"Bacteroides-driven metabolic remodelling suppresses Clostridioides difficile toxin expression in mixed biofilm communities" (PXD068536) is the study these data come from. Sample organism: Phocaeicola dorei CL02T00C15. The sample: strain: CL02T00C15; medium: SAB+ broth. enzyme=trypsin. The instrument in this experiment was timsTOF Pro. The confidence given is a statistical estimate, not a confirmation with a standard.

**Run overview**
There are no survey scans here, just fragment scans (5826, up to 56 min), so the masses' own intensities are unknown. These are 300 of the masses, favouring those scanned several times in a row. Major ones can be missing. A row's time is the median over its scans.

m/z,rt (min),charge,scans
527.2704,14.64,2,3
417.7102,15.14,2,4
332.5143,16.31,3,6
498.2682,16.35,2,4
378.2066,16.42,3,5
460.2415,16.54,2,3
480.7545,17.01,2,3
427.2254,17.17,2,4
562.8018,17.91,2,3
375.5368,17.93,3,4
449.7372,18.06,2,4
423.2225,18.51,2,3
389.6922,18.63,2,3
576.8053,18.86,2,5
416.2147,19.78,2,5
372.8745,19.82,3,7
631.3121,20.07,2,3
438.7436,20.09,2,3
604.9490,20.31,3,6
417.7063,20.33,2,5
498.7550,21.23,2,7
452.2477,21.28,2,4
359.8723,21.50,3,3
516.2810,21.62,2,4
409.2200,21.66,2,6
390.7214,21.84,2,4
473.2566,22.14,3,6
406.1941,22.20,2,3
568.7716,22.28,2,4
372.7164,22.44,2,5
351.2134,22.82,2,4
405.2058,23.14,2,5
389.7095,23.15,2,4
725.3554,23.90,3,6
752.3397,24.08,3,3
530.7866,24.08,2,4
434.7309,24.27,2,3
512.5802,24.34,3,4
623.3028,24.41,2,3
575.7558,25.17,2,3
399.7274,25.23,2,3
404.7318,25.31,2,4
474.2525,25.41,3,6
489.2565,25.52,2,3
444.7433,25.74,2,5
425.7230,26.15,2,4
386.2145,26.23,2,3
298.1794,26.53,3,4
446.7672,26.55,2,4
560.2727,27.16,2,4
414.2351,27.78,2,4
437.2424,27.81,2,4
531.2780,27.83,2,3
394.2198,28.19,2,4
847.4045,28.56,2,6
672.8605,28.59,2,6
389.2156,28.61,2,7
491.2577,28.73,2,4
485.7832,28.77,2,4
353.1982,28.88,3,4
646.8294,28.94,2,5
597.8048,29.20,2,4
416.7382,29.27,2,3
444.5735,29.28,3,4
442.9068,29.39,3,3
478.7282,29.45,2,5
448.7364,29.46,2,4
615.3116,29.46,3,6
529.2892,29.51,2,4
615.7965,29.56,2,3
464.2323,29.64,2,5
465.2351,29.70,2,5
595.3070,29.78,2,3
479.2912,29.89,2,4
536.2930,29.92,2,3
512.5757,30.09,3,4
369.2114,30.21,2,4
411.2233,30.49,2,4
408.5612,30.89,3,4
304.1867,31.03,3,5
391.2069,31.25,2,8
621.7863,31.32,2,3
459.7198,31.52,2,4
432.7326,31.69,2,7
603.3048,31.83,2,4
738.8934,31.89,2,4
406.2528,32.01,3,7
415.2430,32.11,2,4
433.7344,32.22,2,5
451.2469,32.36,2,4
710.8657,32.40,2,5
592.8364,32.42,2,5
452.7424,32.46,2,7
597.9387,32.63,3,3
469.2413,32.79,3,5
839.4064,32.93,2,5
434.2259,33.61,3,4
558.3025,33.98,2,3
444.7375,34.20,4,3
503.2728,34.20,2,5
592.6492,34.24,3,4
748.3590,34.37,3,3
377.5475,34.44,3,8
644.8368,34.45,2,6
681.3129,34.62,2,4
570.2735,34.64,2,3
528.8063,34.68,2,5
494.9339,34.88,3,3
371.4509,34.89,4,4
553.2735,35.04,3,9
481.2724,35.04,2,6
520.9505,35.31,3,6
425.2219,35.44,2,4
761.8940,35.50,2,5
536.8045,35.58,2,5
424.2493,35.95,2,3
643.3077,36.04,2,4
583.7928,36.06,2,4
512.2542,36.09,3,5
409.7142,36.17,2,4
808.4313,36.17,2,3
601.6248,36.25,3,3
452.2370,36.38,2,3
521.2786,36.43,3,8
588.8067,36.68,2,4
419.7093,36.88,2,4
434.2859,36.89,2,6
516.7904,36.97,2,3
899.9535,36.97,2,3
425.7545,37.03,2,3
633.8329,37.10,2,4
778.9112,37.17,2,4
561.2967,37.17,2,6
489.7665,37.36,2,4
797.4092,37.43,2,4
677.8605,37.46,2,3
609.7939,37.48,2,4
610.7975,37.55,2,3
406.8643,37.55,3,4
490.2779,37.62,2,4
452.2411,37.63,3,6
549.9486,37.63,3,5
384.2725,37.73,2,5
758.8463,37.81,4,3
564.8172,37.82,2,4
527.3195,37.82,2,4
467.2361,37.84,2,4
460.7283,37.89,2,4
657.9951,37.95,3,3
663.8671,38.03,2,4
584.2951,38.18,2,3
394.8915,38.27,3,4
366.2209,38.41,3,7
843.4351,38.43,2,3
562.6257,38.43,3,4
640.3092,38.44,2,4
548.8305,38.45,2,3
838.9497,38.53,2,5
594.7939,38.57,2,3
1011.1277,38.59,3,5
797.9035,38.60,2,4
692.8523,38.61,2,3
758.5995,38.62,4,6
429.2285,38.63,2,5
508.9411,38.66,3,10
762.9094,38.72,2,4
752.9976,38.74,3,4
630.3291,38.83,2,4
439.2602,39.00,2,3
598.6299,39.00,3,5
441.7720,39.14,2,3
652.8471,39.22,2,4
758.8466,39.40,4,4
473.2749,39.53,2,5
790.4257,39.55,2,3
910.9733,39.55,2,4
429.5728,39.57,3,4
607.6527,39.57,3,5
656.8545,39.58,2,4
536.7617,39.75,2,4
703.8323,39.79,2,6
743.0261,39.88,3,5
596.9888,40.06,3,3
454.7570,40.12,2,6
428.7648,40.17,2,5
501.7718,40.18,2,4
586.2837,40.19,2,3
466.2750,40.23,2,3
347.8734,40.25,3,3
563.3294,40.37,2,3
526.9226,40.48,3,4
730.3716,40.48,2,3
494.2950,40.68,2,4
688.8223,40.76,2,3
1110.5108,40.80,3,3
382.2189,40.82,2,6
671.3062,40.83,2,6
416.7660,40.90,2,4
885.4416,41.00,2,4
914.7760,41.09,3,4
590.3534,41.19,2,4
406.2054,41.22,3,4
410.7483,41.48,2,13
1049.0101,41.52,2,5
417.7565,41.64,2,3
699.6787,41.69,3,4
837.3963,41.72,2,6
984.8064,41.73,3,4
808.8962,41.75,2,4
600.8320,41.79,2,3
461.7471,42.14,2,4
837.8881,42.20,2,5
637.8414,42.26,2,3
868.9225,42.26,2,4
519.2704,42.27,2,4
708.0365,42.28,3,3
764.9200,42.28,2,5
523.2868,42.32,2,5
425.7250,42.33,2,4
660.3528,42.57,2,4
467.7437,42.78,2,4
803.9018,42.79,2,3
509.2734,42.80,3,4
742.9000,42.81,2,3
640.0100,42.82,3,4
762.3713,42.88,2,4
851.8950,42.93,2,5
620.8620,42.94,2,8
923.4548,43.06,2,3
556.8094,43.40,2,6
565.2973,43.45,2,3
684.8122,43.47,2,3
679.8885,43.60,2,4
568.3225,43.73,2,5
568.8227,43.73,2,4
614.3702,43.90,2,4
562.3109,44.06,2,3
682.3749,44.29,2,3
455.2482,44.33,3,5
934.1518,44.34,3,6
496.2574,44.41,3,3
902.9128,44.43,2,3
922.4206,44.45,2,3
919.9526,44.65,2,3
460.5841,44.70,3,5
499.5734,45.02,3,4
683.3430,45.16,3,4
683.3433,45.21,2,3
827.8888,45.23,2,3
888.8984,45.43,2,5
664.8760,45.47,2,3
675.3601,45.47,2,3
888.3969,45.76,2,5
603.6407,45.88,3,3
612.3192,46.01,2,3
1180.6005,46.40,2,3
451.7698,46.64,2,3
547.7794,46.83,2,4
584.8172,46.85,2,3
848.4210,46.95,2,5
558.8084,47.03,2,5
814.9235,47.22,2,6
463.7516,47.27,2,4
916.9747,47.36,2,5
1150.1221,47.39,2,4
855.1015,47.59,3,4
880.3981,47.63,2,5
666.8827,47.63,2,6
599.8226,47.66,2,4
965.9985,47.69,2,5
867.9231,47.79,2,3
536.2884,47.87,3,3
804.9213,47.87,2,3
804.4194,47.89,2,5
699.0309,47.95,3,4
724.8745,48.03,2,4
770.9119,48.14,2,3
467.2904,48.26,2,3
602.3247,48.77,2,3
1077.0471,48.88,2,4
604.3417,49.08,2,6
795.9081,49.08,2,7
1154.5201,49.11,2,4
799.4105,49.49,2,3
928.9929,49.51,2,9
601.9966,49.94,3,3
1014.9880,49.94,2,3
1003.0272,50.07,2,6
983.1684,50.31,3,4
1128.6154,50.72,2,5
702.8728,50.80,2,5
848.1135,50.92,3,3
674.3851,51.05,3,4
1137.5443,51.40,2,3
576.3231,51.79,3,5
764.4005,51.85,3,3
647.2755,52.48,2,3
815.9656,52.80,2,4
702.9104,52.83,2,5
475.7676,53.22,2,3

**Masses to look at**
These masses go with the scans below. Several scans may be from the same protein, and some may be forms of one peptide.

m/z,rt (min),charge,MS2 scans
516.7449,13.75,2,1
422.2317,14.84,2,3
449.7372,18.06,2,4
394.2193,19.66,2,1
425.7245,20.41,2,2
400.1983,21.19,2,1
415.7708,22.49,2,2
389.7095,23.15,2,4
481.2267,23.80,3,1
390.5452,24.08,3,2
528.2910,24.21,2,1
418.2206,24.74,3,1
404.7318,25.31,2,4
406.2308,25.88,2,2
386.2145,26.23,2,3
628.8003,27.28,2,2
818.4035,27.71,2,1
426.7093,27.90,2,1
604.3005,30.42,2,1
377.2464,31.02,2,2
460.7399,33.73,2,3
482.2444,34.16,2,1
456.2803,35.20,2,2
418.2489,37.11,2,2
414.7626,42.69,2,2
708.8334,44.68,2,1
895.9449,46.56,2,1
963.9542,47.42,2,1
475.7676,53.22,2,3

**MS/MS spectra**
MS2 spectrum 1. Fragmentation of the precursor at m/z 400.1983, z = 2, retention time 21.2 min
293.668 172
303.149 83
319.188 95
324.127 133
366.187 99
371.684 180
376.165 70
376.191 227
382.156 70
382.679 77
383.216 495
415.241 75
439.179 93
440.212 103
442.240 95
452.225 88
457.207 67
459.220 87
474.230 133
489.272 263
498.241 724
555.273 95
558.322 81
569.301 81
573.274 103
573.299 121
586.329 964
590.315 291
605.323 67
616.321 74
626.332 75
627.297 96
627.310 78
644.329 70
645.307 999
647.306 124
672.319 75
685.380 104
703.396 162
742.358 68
Proposed sequence: GPFDHAR, 98%
Protein: Tricorn protease homolog (E1J06_19790, A0AAX2QXU8)
What each peak is: 324.127: int. DHA; 366.187: y3-NH3; 371.684: y6++; 383.216: y3; 498.241: y4; 627.297: y5-H2O; 645.307: y5; 742.358: y6

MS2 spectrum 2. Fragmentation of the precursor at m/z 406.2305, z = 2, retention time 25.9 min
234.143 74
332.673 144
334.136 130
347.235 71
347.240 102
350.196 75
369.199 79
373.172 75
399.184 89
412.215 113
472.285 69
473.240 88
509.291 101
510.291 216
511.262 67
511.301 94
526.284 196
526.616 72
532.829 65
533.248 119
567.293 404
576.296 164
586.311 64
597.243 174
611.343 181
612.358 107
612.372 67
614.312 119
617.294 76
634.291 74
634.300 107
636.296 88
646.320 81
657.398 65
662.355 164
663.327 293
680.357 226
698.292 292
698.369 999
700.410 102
Proposed sequence: ISTYISK, 99%
Protein: Chaperone protein HtpG (DWW04_11315, A0A412Z8L3)
What each peak is: 234.143: y2; 347.235: y3; 510.291: y4; 611.343: y5; 680.357: y6-H2O; 698.369: y6

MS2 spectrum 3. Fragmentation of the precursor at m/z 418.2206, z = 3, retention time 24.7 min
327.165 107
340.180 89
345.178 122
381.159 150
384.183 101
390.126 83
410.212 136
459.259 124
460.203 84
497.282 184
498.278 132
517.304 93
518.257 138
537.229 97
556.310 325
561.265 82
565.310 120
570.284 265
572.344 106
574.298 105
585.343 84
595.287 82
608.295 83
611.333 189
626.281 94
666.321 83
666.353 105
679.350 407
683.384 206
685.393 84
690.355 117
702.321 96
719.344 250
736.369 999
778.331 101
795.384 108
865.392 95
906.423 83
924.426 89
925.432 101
Proposed sequence: LSKEDYELQK, 90%
Protein: Tricorn protease homolog (E1J06_19790, A0AAX2QXU8)
What each peak is: 517.304: y4; 518.257: y8-NH3++; 570.284: y9++; 795.384: y6; 865.392: b7; 906.423: y7-H2O; 924.426: y7; 925.432: y7 isotope

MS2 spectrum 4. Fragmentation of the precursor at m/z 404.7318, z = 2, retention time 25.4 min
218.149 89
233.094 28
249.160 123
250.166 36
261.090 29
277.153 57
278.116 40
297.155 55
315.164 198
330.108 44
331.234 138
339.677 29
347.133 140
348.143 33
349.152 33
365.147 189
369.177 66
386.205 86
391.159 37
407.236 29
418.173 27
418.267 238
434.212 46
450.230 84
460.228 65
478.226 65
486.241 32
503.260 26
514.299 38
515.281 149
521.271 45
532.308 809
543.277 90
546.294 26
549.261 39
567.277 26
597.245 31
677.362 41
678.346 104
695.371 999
Proposed sequence: LYNSLAK, 98%
Protein: Tetratricopeptide repeat protein (CE91St7_37060, A0A076JAR5)
What each peak is: 218.149: y2; 249.160: a2; 277.153: b2; 297.155: int. NSL-H2O; 315.164: int. NSL; 331.234: y3; 339.677: y6-NH3++; 347.133: int. YNS-H2O; 365.147: int. YNS; 386.205: int. NSLA; 418.267: y4; 460.228: b4-H2O; 478.226: b4; 514.299: y5-H2O; 515.281: y5-NH3; 532.308: y5; 677.362: y6-H2O; 678.346: y6-NH3; 695.371: y6

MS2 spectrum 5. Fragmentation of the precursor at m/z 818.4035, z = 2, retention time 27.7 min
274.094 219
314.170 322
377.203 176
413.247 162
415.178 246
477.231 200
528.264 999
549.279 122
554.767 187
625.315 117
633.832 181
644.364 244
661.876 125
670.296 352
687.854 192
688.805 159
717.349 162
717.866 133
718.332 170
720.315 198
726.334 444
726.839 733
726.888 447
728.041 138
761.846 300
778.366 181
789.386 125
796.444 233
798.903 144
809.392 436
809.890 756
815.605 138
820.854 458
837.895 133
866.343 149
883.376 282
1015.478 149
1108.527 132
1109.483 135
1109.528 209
Proposed sequence: LAIDDPKYNENESK, 99%
Protein: Tetratricopeptide repeat protein (CE91St7_37060, A0A076JAR5)
What each peak is: 377.203: b7++; 413.247: b4; 415.178: int. AIDD; 477.231: y4; 528.264: b5; 554.767: y9++; 625.315: b6; 720.315: y6; 726.334: y12++; 726.839: y12++ isotope; 761.846: y13++; 809.392: p-H2O++; 809.890: p-NH3++; 866.343: y7-NH3; 883.376: y7; 1108.527: y9

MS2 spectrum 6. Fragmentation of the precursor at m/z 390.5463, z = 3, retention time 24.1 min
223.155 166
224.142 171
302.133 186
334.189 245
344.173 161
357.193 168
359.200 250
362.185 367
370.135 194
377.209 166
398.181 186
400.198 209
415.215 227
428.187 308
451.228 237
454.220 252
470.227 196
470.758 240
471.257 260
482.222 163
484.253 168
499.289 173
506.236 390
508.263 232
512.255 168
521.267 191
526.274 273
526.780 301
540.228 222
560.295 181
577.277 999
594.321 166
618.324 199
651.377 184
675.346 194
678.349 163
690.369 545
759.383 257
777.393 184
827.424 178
Proposed sequence: TQLHIAETEK, 99%
Protein: 2,3-bisphosphoglycerate-independent phosphoglycerate mutase (gpmI, A0A5C6L5T3)
What each peak is: 302.133: int. AET; 377.209: y3; 415.215: int. IAET; 451.228: int. HIAE; 470.758: y8++; 471.257: y8++ isotope; 506.236: y4; 512.255: b9++; 526.274: y9-NH3++; 526.780: y9-NH3++ isotope; 577.277: y5; 690.369: y6; 827.424: y7

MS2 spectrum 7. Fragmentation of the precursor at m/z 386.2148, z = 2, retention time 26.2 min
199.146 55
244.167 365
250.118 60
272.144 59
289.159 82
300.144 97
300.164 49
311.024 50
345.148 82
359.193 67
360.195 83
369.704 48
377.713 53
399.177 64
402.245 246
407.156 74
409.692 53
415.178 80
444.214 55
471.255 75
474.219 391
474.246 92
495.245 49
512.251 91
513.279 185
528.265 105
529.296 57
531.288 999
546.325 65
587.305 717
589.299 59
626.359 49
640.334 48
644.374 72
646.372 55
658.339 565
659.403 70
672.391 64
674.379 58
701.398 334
Proposed sequence: LAIDDPK, 99%
Protein: Tetratricopeptide repeat protein (CE91St7_37060, A0A076JAR5)
What each peak is: 244.167: y2; 359.193: y3; 474.219: y4; 528.265: b5; 587.305: y5; 640.334: y6-H2O; 658.339: y6

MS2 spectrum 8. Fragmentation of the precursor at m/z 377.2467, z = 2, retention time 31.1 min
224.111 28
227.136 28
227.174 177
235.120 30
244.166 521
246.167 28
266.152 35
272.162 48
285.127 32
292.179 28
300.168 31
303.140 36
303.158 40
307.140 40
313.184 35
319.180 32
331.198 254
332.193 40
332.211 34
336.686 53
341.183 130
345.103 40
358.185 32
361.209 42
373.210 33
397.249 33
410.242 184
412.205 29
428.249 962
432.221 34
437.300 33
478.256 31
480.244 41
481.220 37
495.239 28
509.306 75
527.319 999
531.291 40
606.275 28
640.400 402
Proposed sequence: ILVPSPK, 99%
Protein: 2,3-bisphosphoglycerate-independent phosphoglycerate mutase (gpmI, A0A5C6L5T3)
What each peak is: 227.136: y2-NH3; 227.174: b2; 244.166: y2; 313.184: y3-H2O; 331.198: y3; 410.242: y4-H2O; 428.249: y4; 509.306: y5-H2O; 527.319: y5; 640.400: y6

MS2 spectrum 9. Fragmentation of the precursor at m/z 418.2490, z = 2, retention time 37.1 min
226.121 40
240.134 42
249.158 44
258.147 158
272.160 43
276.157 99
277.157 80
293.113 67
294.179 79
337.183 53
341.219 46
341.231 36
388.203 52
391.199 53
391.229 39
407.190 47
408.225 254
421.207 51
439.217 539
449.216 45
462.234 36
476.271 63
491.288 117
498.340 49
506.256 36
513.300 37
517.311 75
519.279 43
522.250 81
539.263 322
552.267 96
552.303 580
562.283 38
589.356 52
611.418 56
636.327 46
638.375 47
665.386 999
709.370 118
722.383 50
Proposed sequence: GILLYEK, 95%
Protein: Tetratricopeptide repeat protein (CE91St7_37060, A0A076JAR5)
What each peak is: 249.158: int. LY-CO; 258.147: y2-H2O; 276.157: y2; 277.157: int. LY; 293.113: int. YE; 421.207: y3-H2O; 439.217: y3; 519.279: int. LLYE; 552.303: y4; 665.386: y5

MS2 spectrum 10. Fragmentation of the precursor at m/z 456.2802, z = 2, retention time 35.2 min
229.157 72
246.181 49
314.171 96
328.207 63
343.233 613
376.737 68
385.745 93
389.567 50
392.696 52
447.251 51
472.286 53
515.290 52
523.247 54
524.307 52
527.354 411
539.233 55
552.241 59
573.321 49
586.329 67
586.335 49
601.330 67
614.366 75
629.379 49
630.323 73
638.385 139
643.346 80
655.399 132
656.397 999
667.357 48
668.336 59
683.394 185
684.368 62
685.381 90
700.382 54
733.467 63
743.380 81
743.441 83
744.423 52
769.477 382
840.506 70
Proposed sequence: AAIEALPVK, 99%
Protein: Dabb family protein (CE91St7_26550, A0A076J6J2)
What each peak is: 229.157: y2-NH3; 246.181: y2; 314.171: int. AIE; 343.233: y3; 527.354: y5; 638.385: y6-H2O; 656.397: y6; 769.477: y7; 840.506: y8

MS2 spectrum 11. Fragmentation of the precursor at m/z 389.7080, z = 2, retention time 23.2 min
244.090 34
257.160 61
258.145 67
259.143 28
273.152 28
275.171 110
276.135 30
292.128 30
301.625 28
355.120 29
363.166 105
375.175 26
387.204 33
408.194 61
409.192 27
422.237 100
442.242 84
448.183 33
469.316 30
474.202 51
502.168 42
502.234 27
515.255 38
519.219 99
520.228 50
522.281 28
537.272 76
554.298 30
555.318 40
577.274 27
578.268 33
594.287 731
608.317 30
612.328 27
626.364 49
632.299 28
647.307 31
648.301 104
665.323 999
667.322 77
Proposed sequence: LAGDFQK, 99%
Protein: Tetratricopeptide repeat protein (CE91St7_37060, A0A076JAR5)
What each peak is: 244.090: int. AGD; 257.160: y2-H2O; 258.145: y2-NH3; 275.171: y2; 276.135: int. FQ; 422.237: y3; 448.183: int. GDFQ; 537.272: y4; 594.287: y5; 632.299: b6; 647.307: y6-H2O; 648.301: y6-NH3; 665.323: y6

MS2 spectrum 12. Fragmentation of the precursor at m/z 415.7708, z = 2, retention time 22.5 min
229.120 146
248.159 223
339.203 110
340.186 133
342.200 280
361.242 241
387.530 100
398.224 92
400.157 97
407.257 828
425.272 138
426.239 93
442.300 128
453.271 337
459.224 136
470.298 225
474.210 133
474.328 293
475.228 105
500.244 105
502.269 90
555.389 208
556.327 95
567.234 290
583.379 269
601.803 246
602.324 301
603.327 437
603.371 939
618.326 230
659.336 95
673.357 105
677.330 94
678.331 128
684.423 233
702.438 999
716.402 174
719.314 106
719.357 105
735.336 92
Proposed sequence: KVEIITK, 99%
Protein: Chaperone protein HtpG (DWW04_11315, A0A412Z8L3)
What each peak is: 229.120: int. VE; 248.159: y2; 339.203: b3-H2O; 340.186: b3-NH3; 342.200: int. VEI; 361.242: y3; 407.257: p-NH3++; 442.300: a4; 453.271: b4-NH3; 470.298: b4; 474.328: y4; 555.389: a5; 583.379: b5; 603.371: y5; 684.423: b6; 702.438: y6

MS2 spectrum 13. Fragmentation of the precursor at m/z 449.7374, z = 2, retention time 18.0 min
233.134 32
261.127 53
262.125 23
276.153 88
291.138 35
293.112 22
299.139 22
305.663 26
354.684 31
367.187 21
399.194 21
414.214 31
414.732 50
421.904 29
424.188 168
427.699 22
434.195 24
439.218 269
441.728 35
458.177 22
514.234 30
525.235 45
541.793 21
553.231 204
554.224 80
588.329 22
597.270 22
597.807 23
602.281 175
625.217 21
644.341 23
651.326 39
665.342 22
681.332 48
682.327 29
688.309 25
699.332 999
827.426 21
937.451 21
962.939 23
Proposed sequence: AKPYYEK, 99%
Protein: Tetratricopeptide repeat protein (CE91St7_37060, A0A076JAR5)
What each peak is: 276.153: y2; 293.112: int. YE; 414.214: y6++; 424.188: int. PYY; 439.218: y3; 553.231: int. PYYE; 602.281: y4; 681.332: y5-H2O; 699.332: y5; 827.426: y6

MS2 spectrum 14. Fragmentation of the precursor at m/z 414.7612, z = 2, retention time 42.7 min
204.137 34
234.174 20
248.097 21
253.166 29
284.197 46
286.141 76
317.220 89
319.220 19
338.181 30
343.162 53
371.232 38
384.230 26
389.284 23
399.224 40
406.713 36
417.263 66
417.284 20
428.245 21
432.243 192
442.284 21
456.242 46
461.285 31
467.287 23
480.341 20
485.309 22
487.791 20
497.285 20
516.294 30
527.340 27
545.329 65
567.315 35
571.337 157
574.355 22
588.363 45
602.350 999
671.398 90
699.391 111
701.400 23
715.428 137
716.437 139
Proposed sequence: LIGLDLGK, 99%
Protein: N-acetylneuraminate lyase (GKD17_15825, A0A858XQA0)
What each peak is: 204.137: y2; 284.197: b3; 286.141: int. GLD; 317.220: y3; 399.224: int. IGLD; 432.243: y4; 545.329: y5; 602.350: y6; 715.428: y7

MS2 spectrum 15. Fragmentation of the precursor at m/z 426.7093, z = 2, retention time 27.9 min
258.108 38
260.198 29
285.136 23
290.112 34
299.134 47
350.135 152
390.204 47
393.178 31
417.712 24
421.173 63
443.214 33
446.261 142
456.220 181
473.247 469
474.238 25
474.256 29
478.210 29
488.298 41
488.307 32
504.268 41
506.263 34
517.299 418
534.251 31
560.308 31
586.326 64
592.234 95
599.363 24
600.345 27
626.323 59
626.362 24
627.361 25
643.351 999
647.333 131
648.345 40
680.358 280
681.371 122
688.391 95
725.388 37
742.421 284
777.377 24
Proposed sequence: GDYADALK, 98%
Protein: Tetratricopeptide repeat protein (CE91St7_37060, A0A076JAR5)
What each peak is: 258.108: int. ADA; 260.198: y2; 350.135: int. DYA; 421.173: int. YADA; 446.261: y4; 517.299: y5; 680.358: y6; 777.377: y7-H2O

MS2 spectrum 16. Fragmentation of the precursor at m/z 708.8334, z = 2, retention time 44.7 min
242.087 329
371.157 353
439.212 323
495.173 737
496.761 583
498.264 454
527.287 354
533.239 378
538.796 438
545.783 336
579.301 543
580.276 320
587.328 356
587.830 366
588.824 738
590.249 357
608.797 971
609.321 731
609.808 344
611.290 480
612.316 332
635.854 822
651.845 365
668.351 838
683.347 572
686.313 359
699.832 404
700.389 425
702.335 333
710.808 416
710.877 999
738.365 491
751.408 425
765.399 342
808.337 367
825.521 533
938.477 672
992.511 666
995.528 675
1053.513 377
Proposed sequence: AEYDSLEKELGY, 99%
Protein: Tetratricopeptide repeat protein (CE91St7_37060, A0A076JAR5)
What each peak is: 495.173: int. EYDS; 533.239: b9++; 608.797: y10++; 609.321: y5; 699.832: p-H2O++; 738.365: y6; 808.337: b7; 938.477: y8; 1053.513: y9

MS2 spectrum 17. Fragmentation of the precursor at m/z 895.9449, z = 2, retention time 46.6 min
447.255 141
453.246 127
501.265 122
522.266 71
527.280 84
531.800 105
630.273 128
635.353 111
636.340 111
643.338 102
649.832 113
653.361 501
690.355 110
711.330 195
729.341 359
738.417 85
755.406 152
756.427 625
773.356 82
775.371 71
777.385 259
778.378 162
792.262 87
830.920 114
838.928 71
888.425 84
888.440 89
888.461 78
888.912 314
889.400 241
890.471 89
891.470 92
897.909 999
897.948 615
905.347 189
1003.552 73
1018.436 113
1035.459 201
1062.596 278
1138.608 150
Proposed sequence: KADINTIPFGENLNMN, 60%
Protein: Uncharacterized protein (F2Y61_24785, A0A5M5ZM84), if the peptide is right
What each peak is: 643.338: b6; 738.417: b7-H2O; 756.427: b7; 1018.436: y9-NH3; 1035.459: y9

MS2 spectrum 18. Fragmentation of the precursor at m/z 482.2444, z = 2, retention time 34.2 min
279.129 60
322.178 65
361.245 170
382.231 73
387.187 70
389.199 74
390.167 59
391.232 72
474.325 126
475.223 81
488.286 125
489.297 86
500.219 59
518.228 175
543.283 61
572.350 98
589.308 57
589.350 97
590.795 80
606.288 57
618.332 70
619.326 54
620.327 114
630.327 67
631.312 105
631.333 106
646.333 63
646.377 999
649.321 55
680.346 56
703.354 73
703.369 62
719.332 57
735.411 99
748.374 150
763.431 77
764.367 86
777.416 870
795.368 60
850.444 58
Proposed sequence: GEMGDLTIK, 99%
Protein: Chaperone protein HtpG (DWW04_11315, A0A412Z8L3)
What each peak is: 361.245: y3; 387.187: int. GDLT; 474.325: y4; 589.350: y5; 646.377: y6; 777.416: y7

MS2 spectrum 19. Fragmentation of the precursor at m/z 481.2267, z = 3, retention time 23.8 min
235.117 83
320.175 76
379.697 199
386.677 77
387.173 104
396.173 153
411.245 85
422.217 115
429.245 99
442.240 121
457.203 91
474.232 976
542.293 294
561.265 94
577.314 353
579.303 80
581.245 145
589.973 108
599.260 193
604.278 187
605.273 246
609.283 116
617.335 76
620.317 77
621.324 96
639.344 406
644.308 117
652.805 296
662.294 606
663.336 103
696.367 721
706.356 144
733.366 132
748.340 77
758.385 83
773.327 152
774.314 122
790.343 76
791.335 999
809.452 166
Proposed sequence: HPSYNHETMGLR, 90%
Protein: Glycoside hydrolase (CE91St7_44750, A0A076JCE9)
What each peak is: 235.117: b2; 422.217: y7++; 577.314: y5; 581.245: b5-H2O; 599.260: b5; 604.278: y10++; 652.805: y11++; 706.356: y6

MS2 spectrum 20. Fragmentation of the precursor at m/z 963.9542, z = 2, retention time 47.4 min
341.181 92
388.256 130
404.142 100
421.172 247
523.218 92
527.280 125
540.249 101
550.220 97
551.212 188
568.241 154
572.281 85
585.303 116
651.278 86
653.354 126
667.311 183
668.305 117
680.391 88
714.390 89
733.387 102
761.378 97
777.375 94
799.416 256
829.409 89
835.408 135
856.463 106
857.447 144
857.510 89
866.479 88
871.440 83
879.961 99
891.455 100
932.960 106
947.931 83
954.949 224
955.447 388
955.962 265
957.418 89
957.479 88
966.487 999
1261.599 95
Proposed sequence: QEYFVGNIM[Oxidation]DYYIQK, 99%
Protein: Tetratricopeptide repeat protein (CE91St7_37060, A0A076JAR5)
What each peak is: 388.256: y3; 404.142: b3-NH3; 421.172: b3; 540.249: a4; 551.212: b4-NH3; 568.241: b4; 667.311: b5; 714.390: y5; 829.409: y6; 835.408: y13++; 954.949: p-H2O++; 955.447: p-NH3++

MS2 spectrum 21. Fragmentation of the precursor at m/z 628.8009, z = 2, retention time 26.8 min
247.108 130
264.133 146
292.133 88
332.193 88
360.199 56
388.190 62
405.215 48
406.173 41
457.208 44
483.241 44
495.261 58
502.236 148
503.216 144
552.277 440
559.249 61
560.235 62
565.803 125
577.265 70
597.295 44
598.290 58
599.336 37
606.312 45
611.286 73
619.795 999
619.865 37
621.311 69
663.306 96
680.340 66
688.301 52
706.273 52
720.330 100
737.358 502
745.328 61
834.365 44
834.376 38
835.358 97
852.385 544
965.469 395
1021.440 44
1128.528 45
Proposed sequence: QYLDGQGYNAK, 99%
Protein: SPOR domain-containing protein (FSA04_06290, A0A5C6L8S7)
What each peak is: 264.133: a2; 292.133: b2; 332.193: y3; 388.190: b3-NH3; 405.215: b3; 406.173: int. GQGY; 483.241: y9++; 495.261: y4; 502.236: b4-H2O; 503.216: b4-NH3; 552.277: y5; 559.249: b5-H2O; 560.235: b5-NH3; 577.265: b5; 619.795: p-H2O++; 663.306: y6-NH3; 680.340: y6; 688.301: b6-NH3; 720.330: y7-NH3; 737.358: y7; 745.328: b7-NH3; 834.376: y8-H2O; 835.358: y8-NH3; 852.385: y8; 965.469: y9; 1021.440: b9-H2O; 1128.528: y10

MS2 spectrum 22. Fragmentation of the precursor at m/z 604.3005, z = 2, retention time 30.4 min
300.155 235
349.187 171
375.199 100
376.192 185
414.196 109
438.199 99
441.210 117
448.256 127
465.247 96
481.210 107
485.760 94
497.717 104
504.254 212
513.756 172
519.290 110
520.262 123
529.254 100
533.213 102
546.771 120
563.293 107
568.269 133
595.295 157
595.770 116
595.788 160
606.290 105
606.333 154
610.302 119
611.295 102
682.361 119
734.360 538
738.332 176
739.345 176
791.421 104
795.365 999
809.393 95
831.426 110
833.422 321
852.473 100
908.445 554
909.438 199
Proposed sequence: EAVLGEYAGGNK, 90%
Protein: Chaperone protein HtpG (DWW04_11315, A0A412Z8L3)
What each peak is: 300.155: b3; 375.199: y4; 504.254: y10++; 595.295: p-H2O++; 595.788: p-NH3++; 738.332: y7; 795.365: y8; 908.445: y9

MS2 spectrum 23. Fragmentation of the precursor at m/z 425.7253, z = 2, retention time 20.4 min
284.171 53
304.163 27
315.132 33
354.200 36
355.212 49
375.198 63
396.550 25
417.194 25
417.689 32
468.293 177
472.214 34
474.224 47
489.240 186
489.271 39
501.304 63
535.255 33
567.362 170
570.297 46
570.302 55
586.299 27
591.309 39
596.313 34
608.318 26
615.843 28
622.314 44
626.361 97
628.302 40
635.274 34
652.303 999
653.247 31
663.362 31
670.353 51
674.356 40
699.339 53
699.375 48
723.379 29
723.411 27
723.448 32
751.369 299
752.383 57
Proposed sequence: VVYNAER, 99%
Protein: SPOR domain-containing protein (FSA04_06290, A0A5C6L8S7)
What each peak is: 304.163: y2; 375.198: y3; 472.214: y4-NH3; 489.240: y4; 635.274: y5-NH3; 652.303: y5; 751.369: y6

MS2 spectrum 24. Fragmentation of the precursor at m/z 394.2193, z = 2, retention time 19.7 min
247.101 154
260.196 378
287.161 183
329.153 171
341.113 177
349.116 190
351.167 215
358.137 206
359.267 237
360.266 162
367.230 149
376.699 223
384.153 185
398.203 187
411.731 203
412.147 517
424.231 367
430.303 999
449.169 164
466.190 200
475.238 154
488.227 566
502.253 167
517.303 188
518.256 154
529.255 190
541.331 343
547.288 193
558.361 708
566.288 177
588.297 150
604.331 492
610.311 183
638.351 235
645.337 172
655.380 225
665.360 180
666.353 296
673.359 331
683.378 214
Proposed sequence: DNQAVIK, 95%
Protein: Tetratricopeptide repeat protein (CE91St7_37060, A0A076JAR5)
What each peak is: 260.196: y2; 341.113: b3-NH3; 358.137: b3; 359.267: y3; 412.147: b4-NH3; 430.303: y4; 541.331: y5-NH3; 558.361: y5; 655.380: y6-NH3

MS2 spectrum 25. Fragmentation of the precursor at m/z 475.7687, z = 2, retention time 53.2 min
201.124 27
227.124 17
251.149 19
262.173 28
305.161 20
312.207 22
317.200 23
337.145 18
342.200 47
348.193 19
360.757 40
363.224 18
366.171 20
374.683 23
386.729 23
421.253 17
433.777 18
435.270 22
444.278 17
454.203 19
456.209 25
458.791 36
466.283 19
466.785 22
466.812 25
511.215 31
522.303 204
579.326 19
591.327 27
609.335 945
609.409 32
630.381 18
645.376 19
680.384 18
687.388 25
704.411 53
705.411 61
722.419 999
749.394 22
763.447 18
Proposed sequence: DILSSIFR, 98%
Protein: Chaperone protein HtpG (DWW04_11315, A0A412Z8L3)
What each peak is: 201.124: a2; 305.161: y2-NH3; 342.200: b3; 348.193: int. SIF; 435.270: y3; 522.303: y4; 591.327: y5-H2O; 609.335: y5; 704.411: y6-H2O; 722.419: y6

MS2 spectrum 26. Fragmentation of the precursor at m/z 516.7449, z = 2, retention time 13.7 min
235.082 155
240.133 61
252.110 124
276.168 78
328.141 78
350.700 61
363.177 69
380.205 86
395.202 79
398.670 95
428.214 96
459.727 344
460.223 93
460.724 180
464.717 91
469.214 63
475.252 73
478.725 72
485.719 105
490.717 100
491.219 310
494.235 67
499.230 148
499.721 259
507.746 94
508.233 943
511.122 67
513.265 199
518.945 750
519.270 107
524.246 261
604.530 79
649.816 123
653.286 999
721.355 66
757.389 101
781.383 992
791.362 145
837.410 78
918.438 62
Proposed sequence: NHKEEGYR, 99%
Protein: Tetratricopeptide repeat protein (CE91St7_37060, A0A076JAR5)
What each peak is: 235.082: b2-NH3; 252.110: b2; 363.177: b3-NH3; 380.205: b3; 395.202: y3; 459.727: y7++; 507.746: p-H2O++; 508.233: p-NH3++; 524.246: y4; 653.286: y5; 781.383: y6; 918.438: y7

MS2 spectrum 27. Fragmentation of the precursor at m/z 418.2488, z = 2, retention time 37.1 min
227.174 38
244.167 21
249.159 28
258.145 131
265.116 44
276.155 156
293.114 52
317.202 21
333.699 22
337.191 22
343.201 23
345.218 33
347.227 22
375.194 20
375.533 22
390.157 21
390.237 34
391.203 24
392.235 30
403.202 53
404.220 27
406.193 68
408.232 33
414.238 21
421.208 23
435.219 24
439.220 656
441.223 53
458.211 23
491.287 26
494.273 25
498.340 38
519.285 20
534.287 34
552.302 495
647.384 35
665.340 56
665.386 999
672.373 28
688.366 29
The same precursor as scan 9 and at about the same time. The peaks in common include scan 9's y2, y3, y4 and y5.
Proposed sequence: GILLYEK, 95%
Protein: Tetratricopeptide repeat protein (CE91St7_37060, A0A076JAR5)
What each peak is: 227.174: int. IL; 258.145: y2-H2O; 276.155: y2; 293.114: int. YE; 390.237: int. LLY; 421.208: y3-H2O; 439.220: y3; 519.285: int. LLYE; 534.287: y4-H2O; 552.302: y4; 647.384: y5-H2O; 665.386: y5

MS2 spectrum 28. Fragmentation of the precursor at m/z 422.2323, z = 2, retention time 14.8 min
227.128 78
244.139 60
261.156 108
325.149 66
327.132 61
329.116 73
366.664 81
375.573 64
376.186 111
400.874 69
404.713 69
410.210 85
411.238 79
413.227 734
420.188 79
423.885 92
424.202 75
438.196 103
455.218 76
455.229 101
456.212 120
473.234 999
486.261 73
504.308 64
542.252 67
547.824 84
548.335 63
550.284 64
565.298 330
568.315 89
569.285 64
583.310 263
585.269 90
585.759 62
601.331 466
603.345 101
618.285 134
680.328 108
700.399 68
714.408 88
Proposed sequence: ELKPDNK, 99%
Protein: Tetratricopeptide repeat protein (CE91St7_37060, A0A076JAR5)
What each peak is: 261.156: y2; 327.132: int. PDN; 376.186: y3; 413.227: p-H2O++; 455.229: y4-H2O; 456.212: y4-NH3; 473.234: y4; 565.298: b5-H2O; 583.310: b5; 601.331: y5; 680.328: b6-NH3; 714.408: y6

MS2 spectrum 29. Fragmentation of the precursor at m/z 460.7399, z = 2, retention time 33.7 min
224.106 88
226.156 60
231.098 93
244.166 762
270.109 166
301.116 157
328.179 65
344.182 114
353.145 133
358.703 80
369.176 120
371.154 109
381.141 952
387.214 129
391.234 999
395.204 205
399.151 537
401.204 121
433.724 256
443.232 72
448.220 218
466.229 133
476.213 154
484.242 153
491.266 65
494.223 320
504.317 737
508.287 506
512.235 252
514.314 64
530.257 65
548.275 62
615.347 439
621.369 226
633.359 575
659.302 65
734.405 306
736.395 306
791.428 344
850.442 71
Proposed sequence: EGTELFPK, 99%
Protein: Tetratricopeptide repeat protein (CE91St7_37060, A0A076JAR5)
What each peak is: 226.156: y2-H2O; 231.098: int. TE; 244.166: y2; 270.109: b3-H2O; 344.182: int. TEL; 358.703: y6-H2O++; 387.214: y7-H2O++; 391.234: y3; 399.151: b4-H2O; 401.204: int. GTEL; 504.317: y4; 512.235: b5-H2O; 615.347: y5-H2O; 633.359: y5; 659.302: b6-H2O; 734.405: y6; 791.428: y7
Likely also present: ANDILGYR, 2+, precursor 461.24. Ions: 301.116: b3; 395.204: y3; 508.287: y4; 621.369: y5; 736.395: y6; 850.442: y7

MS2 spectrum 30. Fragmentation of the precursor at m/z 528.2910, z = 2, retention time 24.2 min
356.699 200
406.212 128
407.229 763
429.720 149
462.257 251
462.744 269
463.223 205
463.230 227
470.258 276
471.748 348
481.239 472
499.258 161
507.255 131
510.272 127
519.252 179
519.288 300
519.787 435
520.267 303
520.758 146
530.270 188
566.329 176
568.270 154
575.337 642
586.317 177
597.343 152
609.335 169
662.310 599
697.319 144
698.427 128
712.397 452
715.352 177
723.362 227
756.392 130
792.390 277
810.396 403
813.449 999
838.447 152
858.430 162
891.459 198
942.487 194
Proposed sequence: LETHIESVK, 99%
Protein: Glycoside hydrolase (CE91St7_44750, A0A076JCE9)
What each peak is: 356.699: y6++; 407.229: y7++; 462.257: y4; 462.744: y8-H2O++; 463.230: b4-H2O; 471.748: y8++; 481.239: b4; 519.288: p-H2O++; 575.337: y5; 712.397: y6; 723.362: b6; 792.390: b7-H2O; 810.396: b7; 813.449: y7; 891.459: b8-H2O; 942.487: y8

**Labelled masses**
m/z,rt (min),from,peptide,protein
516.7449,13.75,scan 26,NHKEEGYR,Tetratricopeptide repeat protein (A0A076JAR5)
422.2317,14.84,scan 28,ELKPDNK,Tetratricopeptide repeat protein (A0A076JAR5)
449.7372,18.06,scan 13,AKPYYEK,Tetratricopeptide repeat protein (A0A076JAR5)
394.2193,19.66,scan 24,DNQAVIK,Tetratricopeptide repeat protein (A0A076JAR5)
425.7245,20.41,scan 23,VVYNAER,SPOR domain-containing protein (A0A5C6L8S7)
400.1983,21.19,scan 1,GPFDHAR,Tricorn protease homolog (A0AAX2QXU8)
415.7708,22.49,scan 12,KVEIITK,Chaperone protein HtpG (A0A412Z8L3)
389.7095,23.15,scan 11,LAGDFQK,Tetratricopeptide repeat protein (A0A076JAR5)
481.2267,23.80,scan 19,HPSYNHETMGLR,Glycoside hydrolase (A0A076JCE9)
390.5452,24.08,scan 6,TQLHIAETEK,gpmI
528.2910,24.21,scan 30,LETHIESVK,Glycoside hydrolase (A0A076JCE9)
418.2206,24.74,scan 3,LSKEDYELQK,Tricorn protease homolog (A0AAX2QXU8)
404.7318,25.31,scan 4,LYNSLAK,Tetratricopeptide repeat protein (A0A076JAR5)
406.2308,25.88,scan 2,ISTYISK,Chaperone protein HtpG (A0A412Z8L3)
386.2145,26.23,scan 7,LAIDDPK,Tetratricopeptide repeat protein (A0A076JAR5)
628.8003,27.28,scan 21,QYLDGQGYNAK,SPOR domain-containing protein (A0A5C6L8S7)
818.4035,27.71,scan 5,LAIDDPKYNENESK,Tetratricopeptide repeat protein (A0A076JAR5)
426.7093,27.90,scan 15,GDYADALK,Tetratricopeptide repeat protein (A0A076JAR5)
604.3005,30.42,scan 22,EAVLGEYAGGNK,Chaperone protein HtpG (A0A412Z8L3)
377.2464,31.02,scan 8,ILVPSPK,gpmI
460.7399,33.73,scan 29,EGTELFPK,Tetratricopeptide repeat protein (A0A076JAR5)
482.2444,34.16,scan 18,GEMGDLTIK,Chaperone protein HtpG (A0A412Z8L3)
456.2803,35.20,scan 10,AAIEALPVK,Dabb family protein (A0A076J6J2)
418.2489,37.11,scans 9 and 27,GILLYEK,Tetratricopeptide repeat protein (A0A076JAR5)
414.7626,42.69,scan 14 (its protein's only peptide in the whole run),LIGLDLGK,N-acetylneuraminate lyase (A0A858XQA0) (rests on one peptide)
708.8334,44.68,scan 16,AEYDSLEKELGY,Tetratricopeptide repeat protein (A0A076JAR5)
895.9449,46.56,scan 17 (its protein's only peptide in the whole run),KADINTIPFGENLNMN (uncertain),"Uncharacterized protein (A0A5M5ZM84), if the peptide is right (rests on one peptide)"
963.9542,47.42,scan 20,QEYFVGNIM[Oxidation]DYYIQK,Tetratricopeptide repeat protein (A0A076JAR5)
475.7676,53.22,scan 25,DILSSIFR,Chaperone protein HtpG (A0A412Z8L3)

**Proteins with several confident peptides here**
- Scans 1 and 3: 2 peptides of Tricorn protease homolog (E1J06_19790, A0AAX2QXU8). These scans cover residues 554-563 and 811-817 of its 1084 residues.
- Scans 2, 12, 18, 22 and 25: 5 peptides of Chaperone protein HtpG (DWW04_11315, A0A412Z8L3). These scans cover residues 54-62, 127-133, 338-344, 497-504 and 638-649 of its 681 residues.
- Scans 4, 5, 7, 9, 11, 13, 15, 16, 20, 24, 26, 27, 28 and 29: 13 peptides of Tetratricopeptide repeat protein (CE91St7_37060, A0A076JAR5). These scans cover residues 59-65, 87-93, 145-152, 194-200, 207-214, 240-262, 289-295, 341-354, 362-368, 371-377 and 394-405 of its 405 residues.
- Scans 6 and 8: 2 peptides of 2,3-bisphosphoglycerate-independent phosphoglycerate mutase (gpmI, A0A5C6L5T3). These scans cover residues 320-329 and 351-357 of its 504 residues.
- Scans 19 and 30: 2 peptides of Glycoside hydrolase (CE91St7_44750, A0A076JCE9). These scans cover residues 110-118 and 249-260 of its 319 residues.
- Scans 21 and 23: 2 peptides of SPOR domain-containing protein (FSA04_06290, A0A5C6L8S7). These scans cover residues 105-122 of its 165 residues.